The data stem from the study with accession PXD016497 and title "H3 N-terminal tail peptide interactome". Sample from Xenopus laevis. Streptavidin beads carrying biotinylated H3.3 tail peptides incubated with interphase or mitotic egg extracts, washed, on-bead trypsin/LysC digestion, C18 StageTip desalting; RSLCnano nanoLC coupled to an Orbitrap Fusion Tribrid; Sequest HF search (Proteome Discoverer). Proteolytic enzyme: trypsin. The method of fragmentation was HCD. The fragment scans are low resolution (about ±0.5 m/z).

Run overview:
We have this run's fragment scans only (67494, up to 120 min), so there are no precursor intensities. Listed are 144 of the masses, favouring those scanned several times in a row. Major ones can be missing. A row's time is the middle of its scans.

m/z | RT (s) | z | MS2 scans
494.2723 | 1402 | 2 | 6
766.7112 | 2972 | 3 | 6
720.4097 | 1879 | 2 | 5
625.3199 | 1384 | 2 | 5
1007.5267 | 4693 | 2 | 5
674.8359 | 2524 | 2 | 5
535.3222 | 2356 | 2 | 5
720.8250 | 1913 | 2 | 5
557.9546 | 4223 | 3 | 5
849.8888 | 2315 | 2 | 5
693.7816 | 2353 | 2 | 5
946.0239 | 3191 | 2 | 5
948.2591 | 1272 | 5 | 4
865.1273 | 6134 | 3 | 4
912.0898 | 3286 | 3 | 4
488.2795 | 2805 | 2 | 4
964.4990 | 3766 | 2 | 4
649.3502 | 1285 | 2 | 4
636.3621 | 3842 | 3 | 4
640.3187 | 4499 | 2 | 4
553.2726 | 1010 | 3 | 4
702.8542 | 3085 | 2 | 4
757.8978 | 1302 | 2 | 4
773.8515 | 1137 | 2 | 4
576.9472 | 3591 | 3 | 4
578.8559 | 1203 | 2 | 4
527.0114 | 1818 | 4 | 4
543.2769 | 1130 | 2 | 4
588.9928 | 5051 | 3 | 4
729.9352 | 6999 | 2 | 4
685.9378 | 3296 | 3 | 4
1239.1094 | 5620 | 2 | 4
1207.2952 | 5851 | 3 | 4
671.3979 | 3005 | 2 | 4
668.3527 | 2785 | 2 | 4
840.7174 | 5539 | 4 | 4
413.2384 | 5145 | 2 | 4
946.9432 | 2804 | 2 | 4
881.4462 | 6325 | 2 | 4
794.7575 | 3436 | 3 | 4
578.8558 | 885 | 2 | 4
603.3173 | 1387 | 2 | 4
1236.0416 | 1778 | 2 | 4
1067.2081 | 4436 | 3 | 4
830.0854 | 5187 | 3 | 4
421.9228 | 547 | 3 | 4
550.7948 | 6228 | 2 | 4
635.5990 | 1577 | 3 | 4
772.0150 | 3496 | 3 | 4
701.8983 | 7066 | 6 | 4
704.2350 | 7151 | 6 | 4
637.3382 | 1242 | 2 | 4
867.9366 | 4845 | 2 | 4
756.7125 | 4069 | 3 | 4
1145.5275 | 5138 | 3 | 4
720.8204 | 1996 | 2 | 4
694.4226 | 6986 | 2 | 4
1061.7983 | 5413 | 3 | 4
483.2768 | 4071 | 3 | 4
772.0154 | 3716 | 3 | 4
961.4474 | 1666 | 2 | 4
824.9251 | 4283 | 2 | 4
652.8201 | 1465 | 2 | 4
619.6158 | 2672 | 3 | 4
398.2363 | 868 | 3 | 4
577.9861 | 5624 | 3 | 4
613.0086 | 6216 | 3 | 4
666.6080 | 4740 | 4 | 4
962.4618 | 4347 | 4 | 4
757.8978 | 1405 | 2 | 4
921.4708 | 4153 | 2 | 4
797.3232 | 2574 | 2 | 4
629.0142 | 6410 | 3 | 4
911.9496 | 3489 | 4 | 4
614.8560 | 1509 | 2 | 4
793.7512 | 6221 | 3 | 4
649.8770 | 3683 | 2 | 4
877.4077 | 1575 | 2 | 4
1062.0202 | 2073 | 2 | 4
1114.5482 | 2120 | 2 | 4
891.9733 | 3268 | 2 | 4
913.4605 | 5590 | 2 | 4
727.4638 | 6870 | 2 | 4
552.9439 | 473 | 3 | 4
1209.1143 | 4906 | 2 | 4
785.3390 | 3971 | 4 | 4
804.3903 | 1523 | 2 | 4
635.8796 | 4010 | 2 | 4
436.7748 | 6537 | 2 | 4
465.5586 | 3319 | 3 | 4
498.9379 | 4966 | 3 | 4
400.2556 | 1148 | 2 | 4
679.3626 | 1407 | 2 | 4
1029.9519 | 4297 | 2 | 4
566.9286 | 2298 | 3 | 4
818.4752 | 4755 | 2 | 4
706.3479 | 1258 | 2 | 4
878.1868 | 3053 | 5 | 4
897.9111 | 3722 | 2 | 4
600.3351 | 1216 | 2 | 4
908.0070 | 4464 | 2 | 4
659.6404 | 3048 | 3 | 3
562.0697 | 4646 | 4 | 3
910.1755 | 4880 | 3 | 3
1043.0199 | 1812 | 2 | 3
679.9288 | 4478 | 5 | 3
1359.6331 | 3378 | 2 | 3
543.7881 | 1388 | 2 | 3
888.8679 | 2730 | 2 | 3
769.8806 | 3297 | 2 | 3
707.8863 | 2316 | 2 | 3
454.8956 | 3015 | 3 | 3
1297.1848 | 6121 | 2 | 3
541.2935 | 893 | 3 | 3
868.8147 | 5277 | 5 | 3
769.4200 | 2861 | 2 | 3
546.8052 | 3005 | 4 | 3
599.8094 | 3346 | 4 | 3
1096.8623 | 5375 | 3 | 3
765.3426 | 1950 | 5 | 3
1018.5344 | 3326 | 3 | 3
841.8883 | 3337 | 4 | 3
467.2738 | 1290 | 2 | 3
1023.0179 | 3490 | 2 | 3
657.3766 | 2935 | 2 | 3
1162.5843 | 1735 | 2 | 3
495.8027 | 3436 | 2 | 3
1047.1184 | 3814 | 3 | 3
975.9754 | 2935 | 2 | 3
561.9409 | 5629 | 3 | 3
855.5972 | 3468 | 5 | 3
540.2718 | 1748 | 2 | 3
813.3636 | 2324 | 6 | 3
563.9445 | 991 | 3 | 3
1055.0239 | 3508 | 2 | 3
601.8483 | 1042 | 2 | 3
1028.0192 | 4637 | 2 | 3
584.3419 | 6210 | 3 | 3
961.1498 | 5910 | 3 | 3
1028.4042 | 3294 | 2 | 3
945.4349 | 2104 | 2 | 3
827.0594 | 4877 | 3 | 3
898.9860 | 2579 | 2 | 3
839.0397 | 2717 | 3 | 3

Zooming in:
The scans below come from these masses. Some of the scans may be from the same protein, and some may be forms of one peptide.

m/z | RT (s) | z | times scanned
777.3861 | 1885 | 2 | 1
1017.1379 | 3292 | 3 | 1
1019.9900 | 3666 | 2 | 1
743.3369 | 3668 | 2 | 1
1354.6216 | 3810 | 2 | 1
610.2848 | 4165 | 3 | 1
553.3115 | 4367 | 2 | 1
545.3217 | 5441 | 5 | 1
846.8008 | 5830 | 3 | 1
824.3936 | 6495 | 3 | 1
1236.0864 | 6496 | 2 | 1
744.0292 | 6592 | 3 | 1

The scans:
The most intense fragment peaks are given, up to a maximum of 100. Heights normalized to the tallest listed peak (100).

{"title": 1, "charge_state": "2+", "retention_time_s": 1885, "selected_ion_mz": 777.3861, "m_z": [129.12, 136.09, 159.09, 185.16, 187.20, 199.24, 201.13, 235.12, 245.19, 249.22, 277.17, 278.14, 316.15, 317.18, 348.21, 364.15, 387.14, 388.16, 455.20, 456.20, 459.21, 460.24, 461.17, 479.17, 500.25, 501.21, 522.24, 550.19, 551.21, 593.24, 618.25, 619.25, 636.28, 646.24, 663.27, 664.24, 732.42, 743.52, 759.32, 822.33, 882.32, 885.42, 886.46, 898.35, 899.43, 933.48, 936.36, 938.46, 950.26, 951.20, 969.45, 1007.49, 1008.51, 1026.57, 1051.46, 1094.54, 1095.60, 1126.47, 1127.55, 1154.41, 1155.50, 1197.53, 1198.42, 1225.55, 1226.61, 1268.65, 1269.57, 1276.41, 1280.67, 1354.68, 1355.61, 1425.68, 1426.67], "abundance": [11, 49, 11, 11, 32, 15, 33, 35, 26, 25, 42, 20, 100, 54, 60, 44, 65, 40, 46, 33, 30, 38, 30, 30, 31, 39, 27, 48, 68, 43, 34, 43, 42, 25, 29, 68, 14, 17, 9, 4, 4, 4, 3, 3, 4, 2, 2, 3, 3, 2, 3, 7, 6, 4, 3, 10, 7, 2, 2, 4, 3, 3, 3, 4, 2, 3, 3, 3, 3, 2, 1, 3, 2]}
Peaks accounted for: -
Sequences that fit: unknown

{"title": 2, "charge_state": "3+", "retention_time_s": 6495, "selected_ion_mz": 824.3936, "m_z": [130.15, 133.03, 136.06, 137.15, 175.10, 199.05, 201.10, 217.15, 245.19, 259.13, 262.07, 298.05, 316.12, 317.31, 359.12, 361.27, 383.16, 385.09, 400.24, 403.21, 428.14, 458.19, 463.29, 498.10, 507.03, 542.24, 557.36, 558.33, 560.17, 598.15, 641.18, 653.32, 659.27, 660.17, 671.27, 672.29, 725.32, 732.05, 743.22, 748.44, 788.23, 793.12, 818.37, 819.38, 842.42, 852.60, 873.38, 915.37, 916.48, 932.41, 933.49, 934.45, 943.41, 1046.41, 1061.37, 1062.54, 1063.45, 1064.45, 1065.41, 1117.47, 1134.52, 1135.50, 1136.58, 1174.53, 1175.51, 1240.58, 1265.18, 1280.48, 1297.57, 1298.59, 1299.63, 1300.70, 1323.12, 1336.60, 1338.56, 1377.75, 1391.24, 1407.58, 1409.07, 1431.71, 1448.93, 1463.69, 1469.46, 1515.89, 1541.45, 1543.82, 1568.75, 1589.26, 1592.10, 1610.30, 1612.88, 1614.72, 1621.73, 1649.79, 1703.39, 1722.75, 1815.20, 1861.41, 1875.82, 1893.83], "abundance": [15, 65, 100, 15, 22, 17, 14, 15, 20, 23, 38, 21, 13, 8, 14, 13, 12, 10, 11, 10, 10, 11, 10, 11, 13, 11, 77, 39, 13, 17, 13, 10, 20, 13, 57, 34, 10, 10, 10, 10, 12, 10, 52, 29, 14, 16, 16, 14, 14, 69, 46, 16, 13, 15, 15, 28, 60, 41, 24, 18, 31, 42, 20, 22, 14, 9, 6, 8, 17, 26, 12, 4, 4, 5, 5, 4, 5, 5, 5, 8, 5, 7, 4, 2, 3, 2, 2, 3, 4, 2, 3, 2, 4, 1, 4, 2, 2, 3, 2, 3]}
Peaks accounted for:
| m/z | ion |
|---|---|
| 175.10 | y1 |
| 262.07 | y2 |
| 361.27 | y3 |
| 557.36 | y5 |
| 671.27 | y6 |
| 818.37 | y7 |
| 932.41 | y8 |
| 1063.45 | y9 |
| 1134.52 | y10 |
| 1297.57 | y11 |
| 1612.88 | y14 |
| 1135.50 | y20^2 |
| 259.13 | b3 |
| 130.15 | b3^2 |
| 560.17 | b5 |
| 659.27 | b6 |
| 1061.37 | b10 |
| 1174.53 | b11 |
| 653.32 | y6-18 |
| 915.37 | y8-17 |
| 1117.47 | y10-17 |
| 1280.48 | y11-17 |
| 1893.83 | y17-18 |
| 428.14 | b4-17 |
| 542.24 | b5-18 |
| 641.18 | b6-18 |
| 743.22 | b7-17 |
| 842.42 | b8-17 |
| 136.06 | imm(Y) |
| 819.38 | y7+i |
| 933.49 | y8+i |
| 1064.45 | y9+i |
| 1175.51 | b11+i |
Sequences that fit:
#1 SNGWDVTVSDLYAMNFNPVVSR (prob. 99%)
Source protein: NAD(P)H dehydrogenase [quinone] 1 (nqo1.L, A0A8J0UYD8)

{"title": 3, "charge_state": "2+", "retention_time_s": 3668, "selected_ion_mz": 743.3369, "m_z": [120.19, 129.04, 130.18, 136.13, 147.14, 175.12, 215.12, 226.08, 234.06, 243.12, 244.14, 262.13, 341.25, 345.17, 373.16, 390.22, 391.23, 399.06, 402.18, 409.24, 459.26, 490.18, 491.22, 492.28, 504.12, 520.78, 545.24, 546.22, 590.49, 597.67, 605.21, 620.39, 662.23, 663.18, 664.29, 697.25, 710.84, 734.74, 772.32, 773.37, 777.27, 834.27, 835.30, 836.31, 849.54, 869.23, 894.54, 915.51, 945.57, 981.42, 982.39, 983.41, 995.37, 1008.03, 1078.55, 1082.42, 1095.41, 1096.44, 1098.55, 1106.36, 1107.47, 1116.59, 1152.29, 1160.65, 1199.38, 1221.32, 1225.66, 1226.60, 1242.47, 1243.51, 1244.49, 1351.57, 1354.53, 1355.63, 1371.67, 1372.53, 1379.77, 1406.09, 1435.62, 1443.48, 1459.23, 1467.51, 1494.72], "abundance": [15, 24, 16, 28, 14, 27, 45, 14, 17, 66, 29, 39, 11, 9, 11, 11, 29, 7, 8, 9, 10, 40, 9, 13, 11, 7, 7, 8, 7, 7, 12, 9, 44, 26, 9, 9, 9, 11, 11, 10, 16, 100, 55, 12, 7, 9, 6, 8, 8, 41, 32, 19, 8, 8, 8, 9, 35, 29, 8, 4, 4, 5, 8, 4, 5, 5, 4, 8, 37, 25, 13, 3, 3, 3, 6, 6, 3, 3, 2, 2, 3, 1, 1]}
Peaks accounted for:
| m/z | ion |
|---|---|
| 175.12 | y1 |
| 391.23 | y3 |
| 490.18 | y4 |
| 605.21 | y5 |
| 662.23 | y6 |
| 777.27 | y7 |
| 834.27 | y8 |
| 981.42 | y9 |
| 1095.41 | y10 |
| 1242.47 | y11 |
| 1371.67 | y12 |
| 243.12 | b2 |
| 390.22 | b3 |
| 504.12 | b4 |
| 995.37 | b9 |
| 1354.53 | y12-17 |
| 226.08 | b2-17 |
| 215.12 | a2 |
| 373.16 | y3-18 or b3-17 |
| 734.74 | precursor-17^2 |
| 120.19 | imm(F) |
| 491.22 | y4+i |
| 835.30 | y8+i |
| 982.39 | y9+i |
| 1096.44 | y10+i |
| 1243.51 | y11+i |
| 1355.63 | y12-17+i |
| 1372.53 | y12+i |
Sequences that fit:
#1 LEFNFGDGDVSER selected as M+1 (prob. 98%)
Source protein: Transforming acidic coiled-coil-containing protein 3 (tacc3, Q9PTG8)

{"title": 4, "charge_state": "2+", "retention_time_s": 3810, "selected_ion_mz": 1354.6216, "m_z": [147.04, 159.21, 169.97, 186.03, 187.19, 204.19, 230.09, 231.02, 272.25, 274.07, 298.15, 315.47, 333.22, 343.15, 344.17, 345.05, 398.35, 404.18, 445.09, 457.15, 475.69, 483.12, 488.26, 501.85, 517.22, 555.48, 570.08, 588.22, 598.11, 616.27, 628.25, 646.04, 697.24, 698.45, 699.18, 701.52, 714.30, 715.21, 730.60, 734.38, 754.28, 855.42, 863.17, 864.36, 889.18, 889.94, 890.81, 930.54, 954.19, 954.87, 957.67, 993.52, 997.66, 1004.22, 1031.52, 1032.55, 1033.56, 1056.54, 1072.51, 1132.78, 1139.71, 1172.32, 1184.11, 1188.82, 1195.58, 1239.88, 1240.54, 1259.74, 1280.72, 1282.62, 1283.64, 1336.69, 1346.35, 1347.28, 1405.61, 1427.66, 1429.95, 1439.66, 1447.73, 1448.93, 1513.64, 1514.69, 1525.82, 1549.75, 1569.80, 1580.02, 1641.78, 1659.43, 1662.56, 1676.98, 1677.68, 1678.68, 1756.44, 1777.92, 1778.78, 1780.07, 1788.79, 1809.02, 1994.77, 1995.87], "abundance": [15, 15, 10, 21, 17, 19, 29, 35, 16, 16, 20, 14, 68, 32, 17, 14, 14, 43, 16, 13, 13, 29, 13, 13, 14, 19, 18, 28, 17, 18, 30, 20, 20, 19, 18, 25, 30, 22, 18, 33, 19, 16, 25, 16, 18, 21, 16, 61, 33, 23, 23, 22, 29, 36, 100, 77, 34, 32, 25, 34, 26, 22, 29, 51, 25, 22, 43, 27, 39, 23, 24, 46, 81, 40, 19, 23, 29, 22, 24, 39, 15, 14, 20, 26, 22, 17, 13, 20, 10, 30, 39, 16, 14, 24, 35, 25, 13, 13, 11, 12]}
Peaks accounted for:
| m/z | ion |
|---|---|
| 147.04 | y1 |
| 333.22 | y2 |
| 404.18 | y3 |
| 734.38 | y6 |
| 1031.52 | y9 |
| 1777.92 | y15 |
| 997.66 | y17^2 |
| 1132.78 | y20^2 |
| 1239.88 | y22^2 |
| 231.02 | b2 |
| 344.17 | b3 |
| 445.09 | b4 |
| 616.27 | b6 |
| 1427.66 | b13 |
| 1677.68 | b15 |
| 697.24 | b7-18 |
| 588.22 | a6 |
| 159.21 | imm(W) |
| 1032.55 | y9+i |
| 1678.68 | b15+i |
Sequences that fit:
#1 N(deam)DITGNVTDPDHFSYPAETTQAWK (prob. 75%)
#2 NDITGNVTDPDHFSYPAETTQAWK selected as M+1 (prob. 5%)
#3 another sequence or form (prob. 20%)
A deamidated peptide is hard to tell from a heavier isotope of the unmodified one.
Source protein: NAD(P)H dehydrogenase [quinone] 1 (nqo1.L, A0A8J0UYD8)

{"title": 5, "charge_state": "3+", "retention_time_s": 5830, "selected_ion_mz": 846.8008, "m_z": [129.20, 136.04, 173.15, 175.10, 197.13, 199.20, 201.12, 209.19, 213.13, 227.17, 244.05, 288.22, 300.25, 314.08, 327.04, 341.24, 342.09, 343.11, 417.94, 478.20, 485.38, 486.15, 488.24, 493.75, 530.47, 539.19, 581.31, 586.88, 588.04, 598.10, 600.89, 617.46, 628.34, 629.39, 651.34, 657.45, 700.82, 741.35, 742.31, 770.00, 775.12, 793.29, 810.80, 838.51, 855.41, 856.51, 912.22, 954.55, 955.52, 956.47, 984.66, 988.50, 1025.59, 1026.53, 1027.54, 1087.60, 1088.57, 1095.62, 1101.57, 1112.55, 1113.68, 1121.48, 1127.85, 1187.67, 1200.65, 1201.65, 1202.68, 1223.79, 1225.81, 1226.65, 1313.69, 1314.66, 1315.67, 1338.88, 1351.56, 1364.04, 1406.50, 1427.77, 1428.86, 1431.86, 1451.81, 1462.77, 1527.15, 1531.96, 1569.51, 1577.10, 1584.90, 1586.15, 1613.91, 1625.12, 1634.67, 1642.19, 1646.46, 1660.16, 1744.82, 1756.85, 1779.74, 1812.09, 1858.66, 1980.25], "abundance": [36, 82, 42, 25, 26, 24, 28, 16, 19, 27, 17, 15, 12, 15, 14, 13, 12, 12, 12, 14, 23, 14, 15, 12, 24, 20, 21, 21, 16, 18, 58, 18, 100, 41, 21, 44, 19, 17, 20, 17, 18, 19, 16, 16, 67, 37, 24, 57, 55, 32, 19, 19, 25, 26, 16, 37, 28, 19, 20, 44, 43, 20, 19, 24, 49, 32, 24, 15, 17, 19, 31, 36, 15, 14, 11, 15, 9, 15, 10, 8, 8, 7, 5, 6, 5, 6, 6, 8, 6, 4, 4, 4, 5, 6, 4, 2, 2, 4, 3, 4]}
Peaks accounted for:
| m/z | ion |
|---|---|
| 175.10 | y1 |
| 288.22 | y2 |
| 209.19 | y3^2 |
| 628.34 | y6 |
| 741.35 | y7 |
| 855.41 | y8 |
| 954.55 | y9 |
| 1025.59 | y10 |
| 1112.55 | y11 |
| 1225.81 | y12 |
| 1338.88 | y13 |
| 1451.81 | y14 |
| 988.50 | b9 |
| 1087.60 | b10 |
| 1200.65 | b11 |
| 600.89 | b11^2 |
| 1313.69 | b12 |
| 657.45 | b12^2 |
| 1584.90 | b15 |
| 793.29 | b15^2 |
| 838.51 | y8-17 |
| 1095.62 | y11-17 |
| 197.13 | b2-18 |
| 629.39 | y6+i |
| 856.51 | y8+i |
| 1088.57 | b10+i |
| 1201.65 | b11+i |
Sequences that fit:
#1 VDTNSRLDSVLLLSAVNLPGGELR (prob. 99%)
Source protein: Exosome complex component RRP4 (exosc2.S, A0A8J0TET8)

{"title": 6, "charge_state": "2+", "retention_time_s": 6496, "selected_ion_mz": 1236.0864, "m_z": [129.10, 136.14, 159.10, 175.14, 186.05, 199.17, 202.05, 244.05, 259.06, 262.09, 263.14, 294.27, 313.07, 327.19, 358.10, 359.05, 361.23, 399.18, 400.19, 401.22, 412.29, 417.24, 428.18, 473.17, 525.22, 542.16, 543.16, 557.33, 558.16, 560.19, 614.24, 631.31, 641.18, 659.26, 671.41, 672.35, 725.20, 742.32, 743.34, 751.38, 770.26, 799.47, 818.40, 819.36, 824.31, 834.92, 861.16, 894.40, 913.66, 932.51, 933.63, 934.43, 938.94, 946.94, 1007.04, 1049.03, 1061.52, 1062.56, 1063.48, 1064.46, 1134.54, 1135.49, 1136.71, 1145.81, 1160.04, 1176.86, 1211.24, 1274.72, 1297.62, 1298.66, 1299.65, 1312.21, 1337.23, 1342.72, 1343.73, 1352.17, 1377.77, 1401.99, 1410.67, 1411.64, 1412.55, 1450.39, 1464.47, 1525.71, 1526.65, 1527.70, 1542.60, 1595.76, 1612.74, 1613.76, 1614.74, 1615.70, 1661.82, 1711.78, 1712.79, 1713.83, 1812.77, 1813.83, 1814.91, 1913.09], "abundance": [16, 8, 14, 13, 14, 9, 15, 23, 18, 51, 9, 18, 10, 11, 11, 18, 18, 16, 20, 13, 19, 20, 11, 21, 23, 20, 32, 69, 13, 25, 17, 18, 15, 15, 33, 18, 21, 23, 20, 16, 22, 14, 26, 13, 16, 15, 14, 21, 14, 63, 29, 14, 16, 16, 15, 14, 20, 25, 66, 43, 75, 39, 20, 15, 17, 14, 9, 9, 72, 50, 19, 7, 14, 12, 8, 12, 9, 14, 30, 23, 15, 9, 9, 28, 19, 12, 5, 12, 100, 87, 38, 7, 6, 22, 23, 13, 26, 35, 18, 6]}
The same neutral mass as scan 2, at another charge and at about the same time. Recurring here: scan 2's y5, y6, y7, y8, y9, y10, y11 and y14.
Peaks accounted for:
| m/z | ion |
|---|---|
| 175.14 | y1 |
| 262.09 | y2 |
| 361.23 | y3 |
| 557.33 | y5 |
| 671.41 | y6 |
| 818.40 | y7 |
| 932.51 | y8 |
| 1063.48 | y9 |
| 1134.54 | y10 |
| 1297.62 | y11 |
| 1410.67 | y12 |
| 1525.71 | y13 |
| 1612.74 | y14 |
| 1711.78 | y15 |
| 1812.77 | y16 |
| 202.05 | b2 |
| 259.06 | b3 |
| 560.19 | b5 |
| 659.26 | b6 |
| 1061.52 | b10 |
| 1595.76 | y14-17 |
| 428.18 | b4-17 |
| 542.16 | b5-18 |
| 543.16 | b5-17 |
| 641.18 | b6-18 |
| 742.32 | b7-18 |
| 417.24 | a4 |
| 631.31 | a6 |
| 136.14 | imm(Y) |
| 159.10 | imm(W) |
| 558.16 | y5+i |
| 672.35 | y6+i |
| 819.36 | y7+i |
| 933.63 | y8+i |
| 1064.46 | y9+i |
| 1135.49 | y10+i |
| 1298.66 | y11+i |
| 1411.64 | y12+i |
| 1526.65 | y13+i |
| 1613.76 | y14+i |
| 1712.79 | y15+i |
| 1813.83 | y16+i |
Sequences that fit:
#1 SNGWDVTVSDLYAMNFNPVVSR (prob. 99%)
Source protein: NAD(P)H dehydrogenase [quinone] 1 (nqo1.L, A0A8J0UYD8)

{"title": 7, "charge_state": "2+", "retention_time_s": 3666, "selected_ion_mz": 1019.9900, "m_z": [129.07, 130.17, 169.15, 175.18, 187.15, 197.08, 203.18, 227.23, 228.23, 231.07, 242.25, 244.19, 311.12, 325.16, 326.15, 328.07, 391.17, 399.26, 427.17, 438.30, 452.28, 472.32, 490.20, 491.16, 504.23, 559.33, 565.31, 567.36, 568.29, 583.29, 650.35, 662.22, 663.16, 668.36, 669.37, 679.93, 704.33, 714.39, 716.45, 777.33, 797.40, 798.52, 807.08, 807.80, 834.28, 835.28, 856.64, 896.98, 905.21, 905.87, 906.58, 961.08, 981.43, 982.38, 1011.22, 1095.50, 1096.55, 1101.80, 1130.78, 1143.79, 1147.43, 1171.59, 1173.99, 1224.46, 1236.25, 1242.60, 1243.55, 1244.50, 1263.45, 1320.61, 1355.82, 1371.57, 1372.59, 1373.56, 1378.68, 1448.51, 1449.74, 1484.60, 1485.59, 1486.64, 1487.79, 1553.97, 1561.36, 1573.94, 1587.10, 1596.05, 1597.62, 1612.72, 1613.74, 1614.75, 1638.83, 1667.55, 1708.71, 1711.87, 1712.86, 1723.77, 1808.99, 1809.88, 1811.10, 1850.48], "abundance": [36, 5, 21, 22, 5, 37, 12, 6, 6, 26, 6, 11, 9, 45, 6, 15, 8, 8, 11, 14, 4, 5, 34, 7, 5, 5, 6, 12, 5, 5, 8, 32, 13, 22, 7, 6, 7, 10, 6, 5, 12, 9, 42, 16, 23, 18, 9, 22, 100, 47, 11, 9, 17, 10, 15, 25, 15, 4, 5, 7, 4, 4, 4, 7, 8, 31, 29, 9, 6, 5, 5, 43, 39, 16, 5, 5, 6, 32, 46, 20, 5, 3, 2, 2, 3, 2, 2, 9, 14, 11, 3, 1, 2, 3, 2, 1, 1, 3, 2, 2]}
Peaks accounted for:
| m/z | ion |
|---|---|
| 175.18 | y1 |
| 391.17 | y3 |
| 490.20 | y4 |
| 662.22 | y6 |
| 777.33 | y7 |
| 834.28 | y8 |
| 981.43 | y9 |
| 1095.50 | y10 |
| 1242.60 | y11 |
| 1371.57 | y12 |
| 1484.60 | y13 |
| 1612.72 | y14 |
| 807.08 | y14^2 |
| 1711.87 | y15 |
| 856.64 | y15^2 |
| 905.21 | y16^2 |
| 231.07 | b2 |
| 328.07 | b3 |
| 427.17 | b4 |
| 668.36 | b6 |
| 797.40 | b7 |
| 472.32 | y4-18 |
| 1224.46 | y11-18 |
| 311.12 | b3-17 |
| 650.35 | b6-18 |
| 203.18 | a2 |
| 399.26 | a4 |
| 1011.22 | precursor-18^2 |
| 663.16 | y6+i |
| 669.37 | b6+i |
| 982.38 | y9+i |
| 1096.55 | y10+i |
| 1243.55 | y11+i |
| 1372.59 | y12+i |
| 1712.86 | y15+i |
Sequences that fit:
#1 TEPVKLEFNFGDGDVSER (prob. 99%)
Source protein: Transforming acidic coiled-coil-containing protein 3 (tacc3, Q9PTG8)

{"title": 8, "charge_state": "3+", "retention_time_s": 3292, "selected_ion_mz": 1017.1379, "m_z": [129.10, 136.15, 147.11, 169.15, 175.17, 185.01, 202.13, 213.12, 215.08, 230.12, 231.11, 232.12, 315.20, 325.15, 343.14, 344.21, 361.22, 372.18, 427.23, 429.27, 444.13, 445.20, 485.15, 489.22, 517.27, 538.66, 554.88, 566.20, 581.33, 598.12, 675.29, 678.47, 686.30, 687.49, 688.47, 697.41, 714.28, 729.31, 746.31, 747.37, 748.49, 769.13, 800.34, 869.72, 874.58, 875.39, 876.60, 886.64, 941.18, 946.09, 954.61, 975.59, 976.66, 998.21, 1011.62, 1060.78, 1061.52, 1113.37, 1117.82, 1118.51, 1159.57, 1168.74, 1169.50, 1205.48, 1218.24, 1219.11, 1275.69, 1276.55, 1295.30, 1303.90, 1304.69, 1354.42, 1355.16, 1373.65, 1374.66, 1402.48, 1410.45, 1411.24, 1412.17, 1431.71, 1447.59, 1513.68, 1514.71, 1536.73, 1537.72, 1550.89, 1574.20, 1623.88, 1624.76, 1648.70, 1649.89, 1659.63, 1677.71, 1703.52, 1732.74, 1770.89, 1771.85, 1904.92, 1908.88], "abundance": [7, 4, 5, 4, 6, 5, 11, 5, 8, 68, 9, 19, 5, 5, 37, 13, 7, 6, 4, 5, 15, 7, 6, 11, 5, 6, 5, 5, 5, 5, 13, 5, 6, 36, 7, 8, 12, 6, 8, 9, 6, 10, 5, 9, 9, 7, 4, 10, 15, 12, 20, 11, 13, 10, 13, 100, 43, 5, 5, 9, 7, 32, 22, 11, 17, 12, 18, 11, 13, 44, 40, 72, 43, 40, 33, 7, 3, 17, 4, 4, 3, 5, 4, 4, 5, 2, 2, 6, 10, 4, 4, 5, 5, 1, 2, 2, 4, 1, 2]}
Peaks accounted for:
| m/z | ion |
|---|---|
| 175.17 | y1 |
| 232.12 | y2 |
| 361.22 | y3 |
| 489.22 | y4 |
| 675.29 | y5 |
| 746.31 | y6 |
| 874.58 | y7 |
| 975.59 | y8 |
| 538.66 | y9^2 |
| 1205.48 | y10 |
| 1373.65 | y12 |
| 687.49 | y12^2 |
| 1536.73 | y13 |
| 769.13 | y13^2 |
| 1623.88 | y14 |
| 1770.89 | y15 |
| 954.61 | y16^2 |
| 1060.78 | y18^2 |
| 1168.74 | y20^2 |
| 1218.24 | y21^2 |
| 1303.90 | y23^2 |
| 869.72 | y23^3 |
| 1354.42 | y24^2 |
| 941.18 | y25^3 |
| 230.12 | b2 |
| 343.14 | b3 |
| 444.13 | b4 |
| 714.28 | b7 |
| 1513.68 | b14 |
| 215.08 | y2-17 |
| 729.31 | y6-17 |
| 1159.57 | y20-18^2 |
| 213.12 | b2-17 |
| 325.15 | b3-18 |
| 427.23 | b4-17 |
| 1659.63 | b15-17 |
| 202.13 | a2 |
| 315.20 | a3 |
| 686.30 | a7 |
| 136.15 | imm(Y) |
| 1374.66 | y12+i |
| 1514.71 | b14+i |
Sequences that fit:
#1 NDITGNVTDPDHFSYPAETTQAWKEGR (prob. 99%)
Source protein: NAD(P)H dehydrogenase [quinone] 1 (nqo1.L, A0A8J0UYD8)

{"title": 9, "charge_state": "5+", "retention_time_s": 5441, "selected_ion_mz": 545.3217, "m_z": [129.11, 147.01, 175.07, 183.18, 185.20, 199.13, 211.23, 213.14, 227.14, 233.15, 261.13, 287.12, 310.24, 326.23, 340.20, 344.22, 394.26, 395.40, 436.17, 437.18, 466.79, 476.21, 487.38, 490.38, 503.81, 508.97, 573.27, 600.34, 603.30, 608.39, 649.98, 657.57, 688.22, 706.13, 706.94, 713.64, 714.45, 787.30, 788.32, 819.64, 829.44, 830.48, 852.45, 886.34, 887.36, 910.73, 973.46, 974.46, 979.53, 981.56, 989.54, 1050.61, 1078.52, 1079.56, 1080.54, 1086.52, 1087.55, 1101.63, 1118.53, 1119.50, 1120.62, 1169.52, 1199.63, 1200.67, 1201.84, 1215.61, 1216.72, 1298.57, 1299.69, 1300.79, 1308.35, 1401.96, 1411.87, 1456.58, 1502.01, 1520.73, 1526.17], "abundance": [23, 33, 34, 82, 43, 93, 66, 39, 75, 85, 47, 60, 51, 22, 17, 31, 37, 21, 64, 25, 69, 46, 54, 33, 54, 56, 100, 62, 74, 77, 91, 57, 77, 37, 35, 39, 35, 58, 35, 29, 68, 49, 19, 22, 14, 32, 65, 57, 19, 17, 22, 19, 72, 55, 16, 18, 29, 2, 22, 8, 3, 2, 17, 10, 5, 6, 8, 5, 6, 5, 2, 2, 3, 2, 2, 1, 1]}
Peaks accounted for:
| m/z | ion |
|---|---|
| 147.01 | y1 |
| 310.24 | y2 |
| 1215.61 | y10 |
| 1411.87 | y12 |
| 852.45 | y15^2 |
| 1087.55 | y20^2 |
| 1199.63 | y22^2 |
| 227.14 | b4^2 |
| 326.23 | b6^2 |
| 706.13 | b14^2 |
| 129.11 | y1-18 |
| 979.53 | b19-18^2 |
Sequences that fit:
#1 KVPQPTSGKPPPPVPRKPSQLPVYK (prob. 80%)
#2 another sequence or form (prob. 20%)
Source protein: Adenomatous polyposis coli homolog isoform X1 (apc.L, A0A1L8I1P0), if the peptide is right

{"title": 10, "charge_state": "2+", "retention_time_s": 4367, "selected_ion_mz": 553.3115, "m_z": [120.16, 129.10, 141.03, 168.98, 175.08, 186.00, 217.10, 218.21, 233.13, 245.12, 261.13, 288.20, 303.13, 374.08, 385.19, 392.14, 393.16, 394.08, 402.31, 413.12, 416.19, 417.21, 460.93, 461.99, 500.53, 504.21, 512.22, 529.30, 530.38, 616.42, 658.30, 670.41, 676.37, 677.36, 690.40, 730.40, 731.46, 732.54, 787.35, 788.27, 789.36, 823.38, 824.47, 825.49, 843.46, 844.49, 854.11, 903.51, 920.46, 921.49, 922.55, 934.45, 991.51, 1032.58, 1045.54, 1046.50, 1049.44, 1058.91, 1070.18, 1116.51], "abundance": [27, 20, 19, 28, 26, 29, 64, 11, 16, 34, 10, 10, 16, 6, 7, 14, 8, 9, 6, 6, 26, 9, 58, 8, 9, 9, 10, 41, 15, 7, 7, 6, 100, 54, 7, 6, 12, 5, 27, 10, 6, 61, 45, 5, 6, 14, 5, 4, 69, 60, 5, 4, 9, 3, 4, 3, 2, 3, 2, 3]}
Peaks accounted for:
| m/z | ion |
|---|---|
| 175.08 | y1 |
| 303.13 | y2 |
| 416.19 | y3 |
| 529.30 | y4 |
| 676.37 | y5 |
| 823.38 | y6 |
| 920.46 | y7 |
| 460.93 | y7^2 |
| 186.00 | b2 |
| 690.40 | b6 |
| 512.22 | y4-17 |
| 658.30 | y5-18 |
| 168.98 | b2-17 |
| 413.12 | b4-17 |
| 120.16 | imm(F) |
| 417.21 | y3+i |
| 530.38 | y4+i |
| 677.36 | y5+i |
Sequences that fit:
#1 ANPFFLLQR (prob. 99%)
Source protein: TBC1 domain family member 9B (tbc1d9b.S, A0A974D7Y4)

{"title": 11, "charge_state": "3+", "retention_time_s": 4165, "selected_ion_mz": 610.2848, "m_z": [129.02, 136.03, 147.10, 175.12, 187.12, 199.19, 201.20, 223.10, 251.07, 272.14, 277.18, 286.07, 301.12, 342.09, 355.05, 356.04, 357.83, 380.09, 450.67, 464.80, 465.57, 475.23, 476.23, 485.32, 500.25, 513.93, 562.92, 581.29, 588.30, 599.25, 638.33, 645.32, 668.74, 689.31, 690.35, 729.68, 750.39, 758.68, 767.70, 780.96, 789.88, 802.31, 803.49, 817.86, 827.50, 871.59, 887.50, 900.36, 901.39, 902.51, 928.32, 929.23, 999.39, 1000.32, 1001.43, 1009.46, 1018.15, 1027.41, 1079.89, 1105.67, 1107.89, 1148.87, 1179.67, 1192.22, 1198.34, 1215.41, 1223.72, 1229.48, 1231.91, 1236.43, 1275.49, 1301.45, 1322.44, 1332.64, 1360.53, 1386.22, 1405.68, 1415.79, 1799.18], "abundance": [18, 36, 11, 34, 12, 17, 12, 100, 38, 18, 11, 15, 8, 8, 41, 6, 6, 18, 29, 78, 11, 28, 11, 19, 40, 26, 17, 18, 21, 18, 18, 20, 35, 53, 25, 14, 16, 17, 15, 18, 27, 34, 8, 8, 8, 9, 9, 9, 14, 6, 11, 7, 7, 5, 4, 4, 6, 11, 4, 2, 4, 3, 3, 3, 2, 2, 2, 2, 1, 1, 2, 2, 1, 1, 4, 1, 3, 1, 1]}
Peaks accounted for: -
Sequences that fit: unknown

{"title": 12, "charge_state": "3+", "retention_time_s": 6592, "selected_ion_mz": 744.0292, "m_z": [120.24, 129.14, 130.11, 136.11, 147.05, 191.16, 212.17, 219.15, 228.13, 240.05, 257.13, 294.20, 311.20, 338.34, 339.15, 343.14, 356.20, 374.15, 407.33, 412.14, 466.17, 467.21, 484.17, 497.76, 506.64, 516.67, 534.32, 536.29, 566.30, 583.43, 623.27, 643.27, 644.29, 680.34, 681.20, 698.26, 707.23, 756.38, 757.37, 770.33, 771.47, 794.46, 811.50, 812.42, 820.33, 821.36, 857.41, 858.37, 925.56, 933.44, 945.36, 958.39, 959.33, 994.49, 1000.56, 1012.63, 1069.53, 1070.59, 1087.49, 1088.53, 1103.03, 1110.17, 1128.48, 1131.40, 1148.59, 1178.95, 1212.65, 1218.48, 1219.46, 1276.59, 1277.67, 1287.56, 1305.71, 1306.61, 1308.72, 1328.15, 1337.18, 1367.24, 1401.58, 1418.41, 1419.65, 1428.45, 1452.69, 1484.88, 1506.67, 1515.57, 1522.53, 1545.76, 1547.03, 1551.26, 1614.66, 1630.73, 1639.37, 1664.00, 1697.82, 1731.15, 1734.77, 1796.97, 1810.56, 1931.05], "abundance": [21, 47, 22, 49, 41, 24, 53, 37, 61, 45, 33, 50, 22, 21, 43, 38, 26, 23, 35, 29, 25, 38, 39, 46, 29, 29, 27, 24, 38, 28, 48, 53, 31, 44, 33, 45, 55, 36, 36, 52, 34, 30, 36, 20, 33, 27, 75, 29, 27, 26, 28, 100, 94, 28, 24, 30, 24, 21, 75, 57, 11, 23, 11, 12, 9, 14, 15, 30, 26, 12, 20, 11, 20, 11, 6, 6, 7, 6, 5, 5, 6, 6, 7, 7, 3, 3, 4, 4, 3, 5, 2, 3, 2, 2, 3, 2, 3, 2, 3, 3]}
Peaks accounted for:
| m/z | ion |
|---|---|
| 147.05 | y1 |
| 294.20 | y2 |
| 407.33 | y3 |
| 536.29 | y4 |
| 623.27 | y5 |
| 770.33 | y6 |
| 857.41 | y7 |
| 958.39 | y8 |
| 1087.49 | y9 |
| 1218.48 | y10 |
| 1419.65 | y12 |
| 257.13 | b2 |
| 356.20 | b3 |
| 484.17 | b4 |
| 698.26 | b6 |
| 811.50 | b7 |
| 925.56 | b8 |
| 506.64 | b9^2 |
| 1287.56 | y11-18 |
| 1401.58 | y12-18 |
| 1515.57 | y13-17 |
| 1630.73 | y14-17 |
| 240.05 | b2-17 |
| 466.17 | b4-18 |
| 994.49 | b9-18 |
| 497.76 | b9-18^2 |
| 129.14 | b2^2 or y1-18 |
| 771.47 | y6+i |
| 812.42 | b7+i |
| 858.37 | y7+i |
| 1088.53 | y9+i |
| 1219.46 | y10+i |
Sequences that fit:
#1 QQVQVDLNSMETSFSELFK (prob. 99%)
Source protein: Transforming acidic coiled-coil-containing protein 3 (tacc3, Q9PTG8)

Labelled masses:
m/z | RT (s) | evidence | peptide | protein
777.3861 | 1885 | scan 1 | unknown | -
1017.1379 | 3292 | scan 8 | NDITGNVTDPDHFSYPAETTQAWKEGR | nqo1.L
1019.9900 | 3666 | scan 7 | TEPVKLEFNFGDGDVSER | tacc3
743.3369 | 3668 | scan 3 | LEFNFGDGDVSER selected as M+1 | tacc3
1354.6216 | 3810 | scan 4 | N(deam)DITGNVTDPDHFSYPAETTQAWK (uncertain) | nqo1.L
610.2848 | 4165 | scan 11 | unknown | -
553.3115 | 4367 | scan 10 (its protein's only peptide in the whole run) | ANPFFLLQR | tbc1d9b.S (rests on one peptide)
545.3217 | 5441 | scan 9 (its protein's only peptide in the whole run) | KVPQPTSGKPPPPVPRKPSQLPVYK (uncertain) | apc.L, if the peptide is right (rests on one peptide)
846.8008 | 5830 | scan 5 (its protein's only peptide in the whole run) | VDTNSRLDSVLLLSAVNLPGGELR | exosc2.S (rests on one peptide)
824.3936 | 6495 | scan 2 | SNGWDVTVSDLYAMNFNPVVSR | nqo1.L
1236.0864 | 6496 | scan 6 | SNGWDVTVSDLYAMNFNPVVSR | nqo1.L
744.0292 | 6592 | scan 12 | QQVQVDLNSMETSFSELFK | tacc3

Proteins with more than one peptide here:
- Scans 2, 4, 6 and 8: 3 peptides of NAD(P)H dehydrogenase [quinone] 1 (nqo1.L, A0A8J0UYD8). These scans cover residues 36-84 of its 281 residues.
- Scans 3, 7 and 12: 3 peptides of Transforming acidic coiled-coil-containing protein 3 (tacc3, Q9PTG8). These scans cover residues 361-378 and 802-820 of its 931 residues.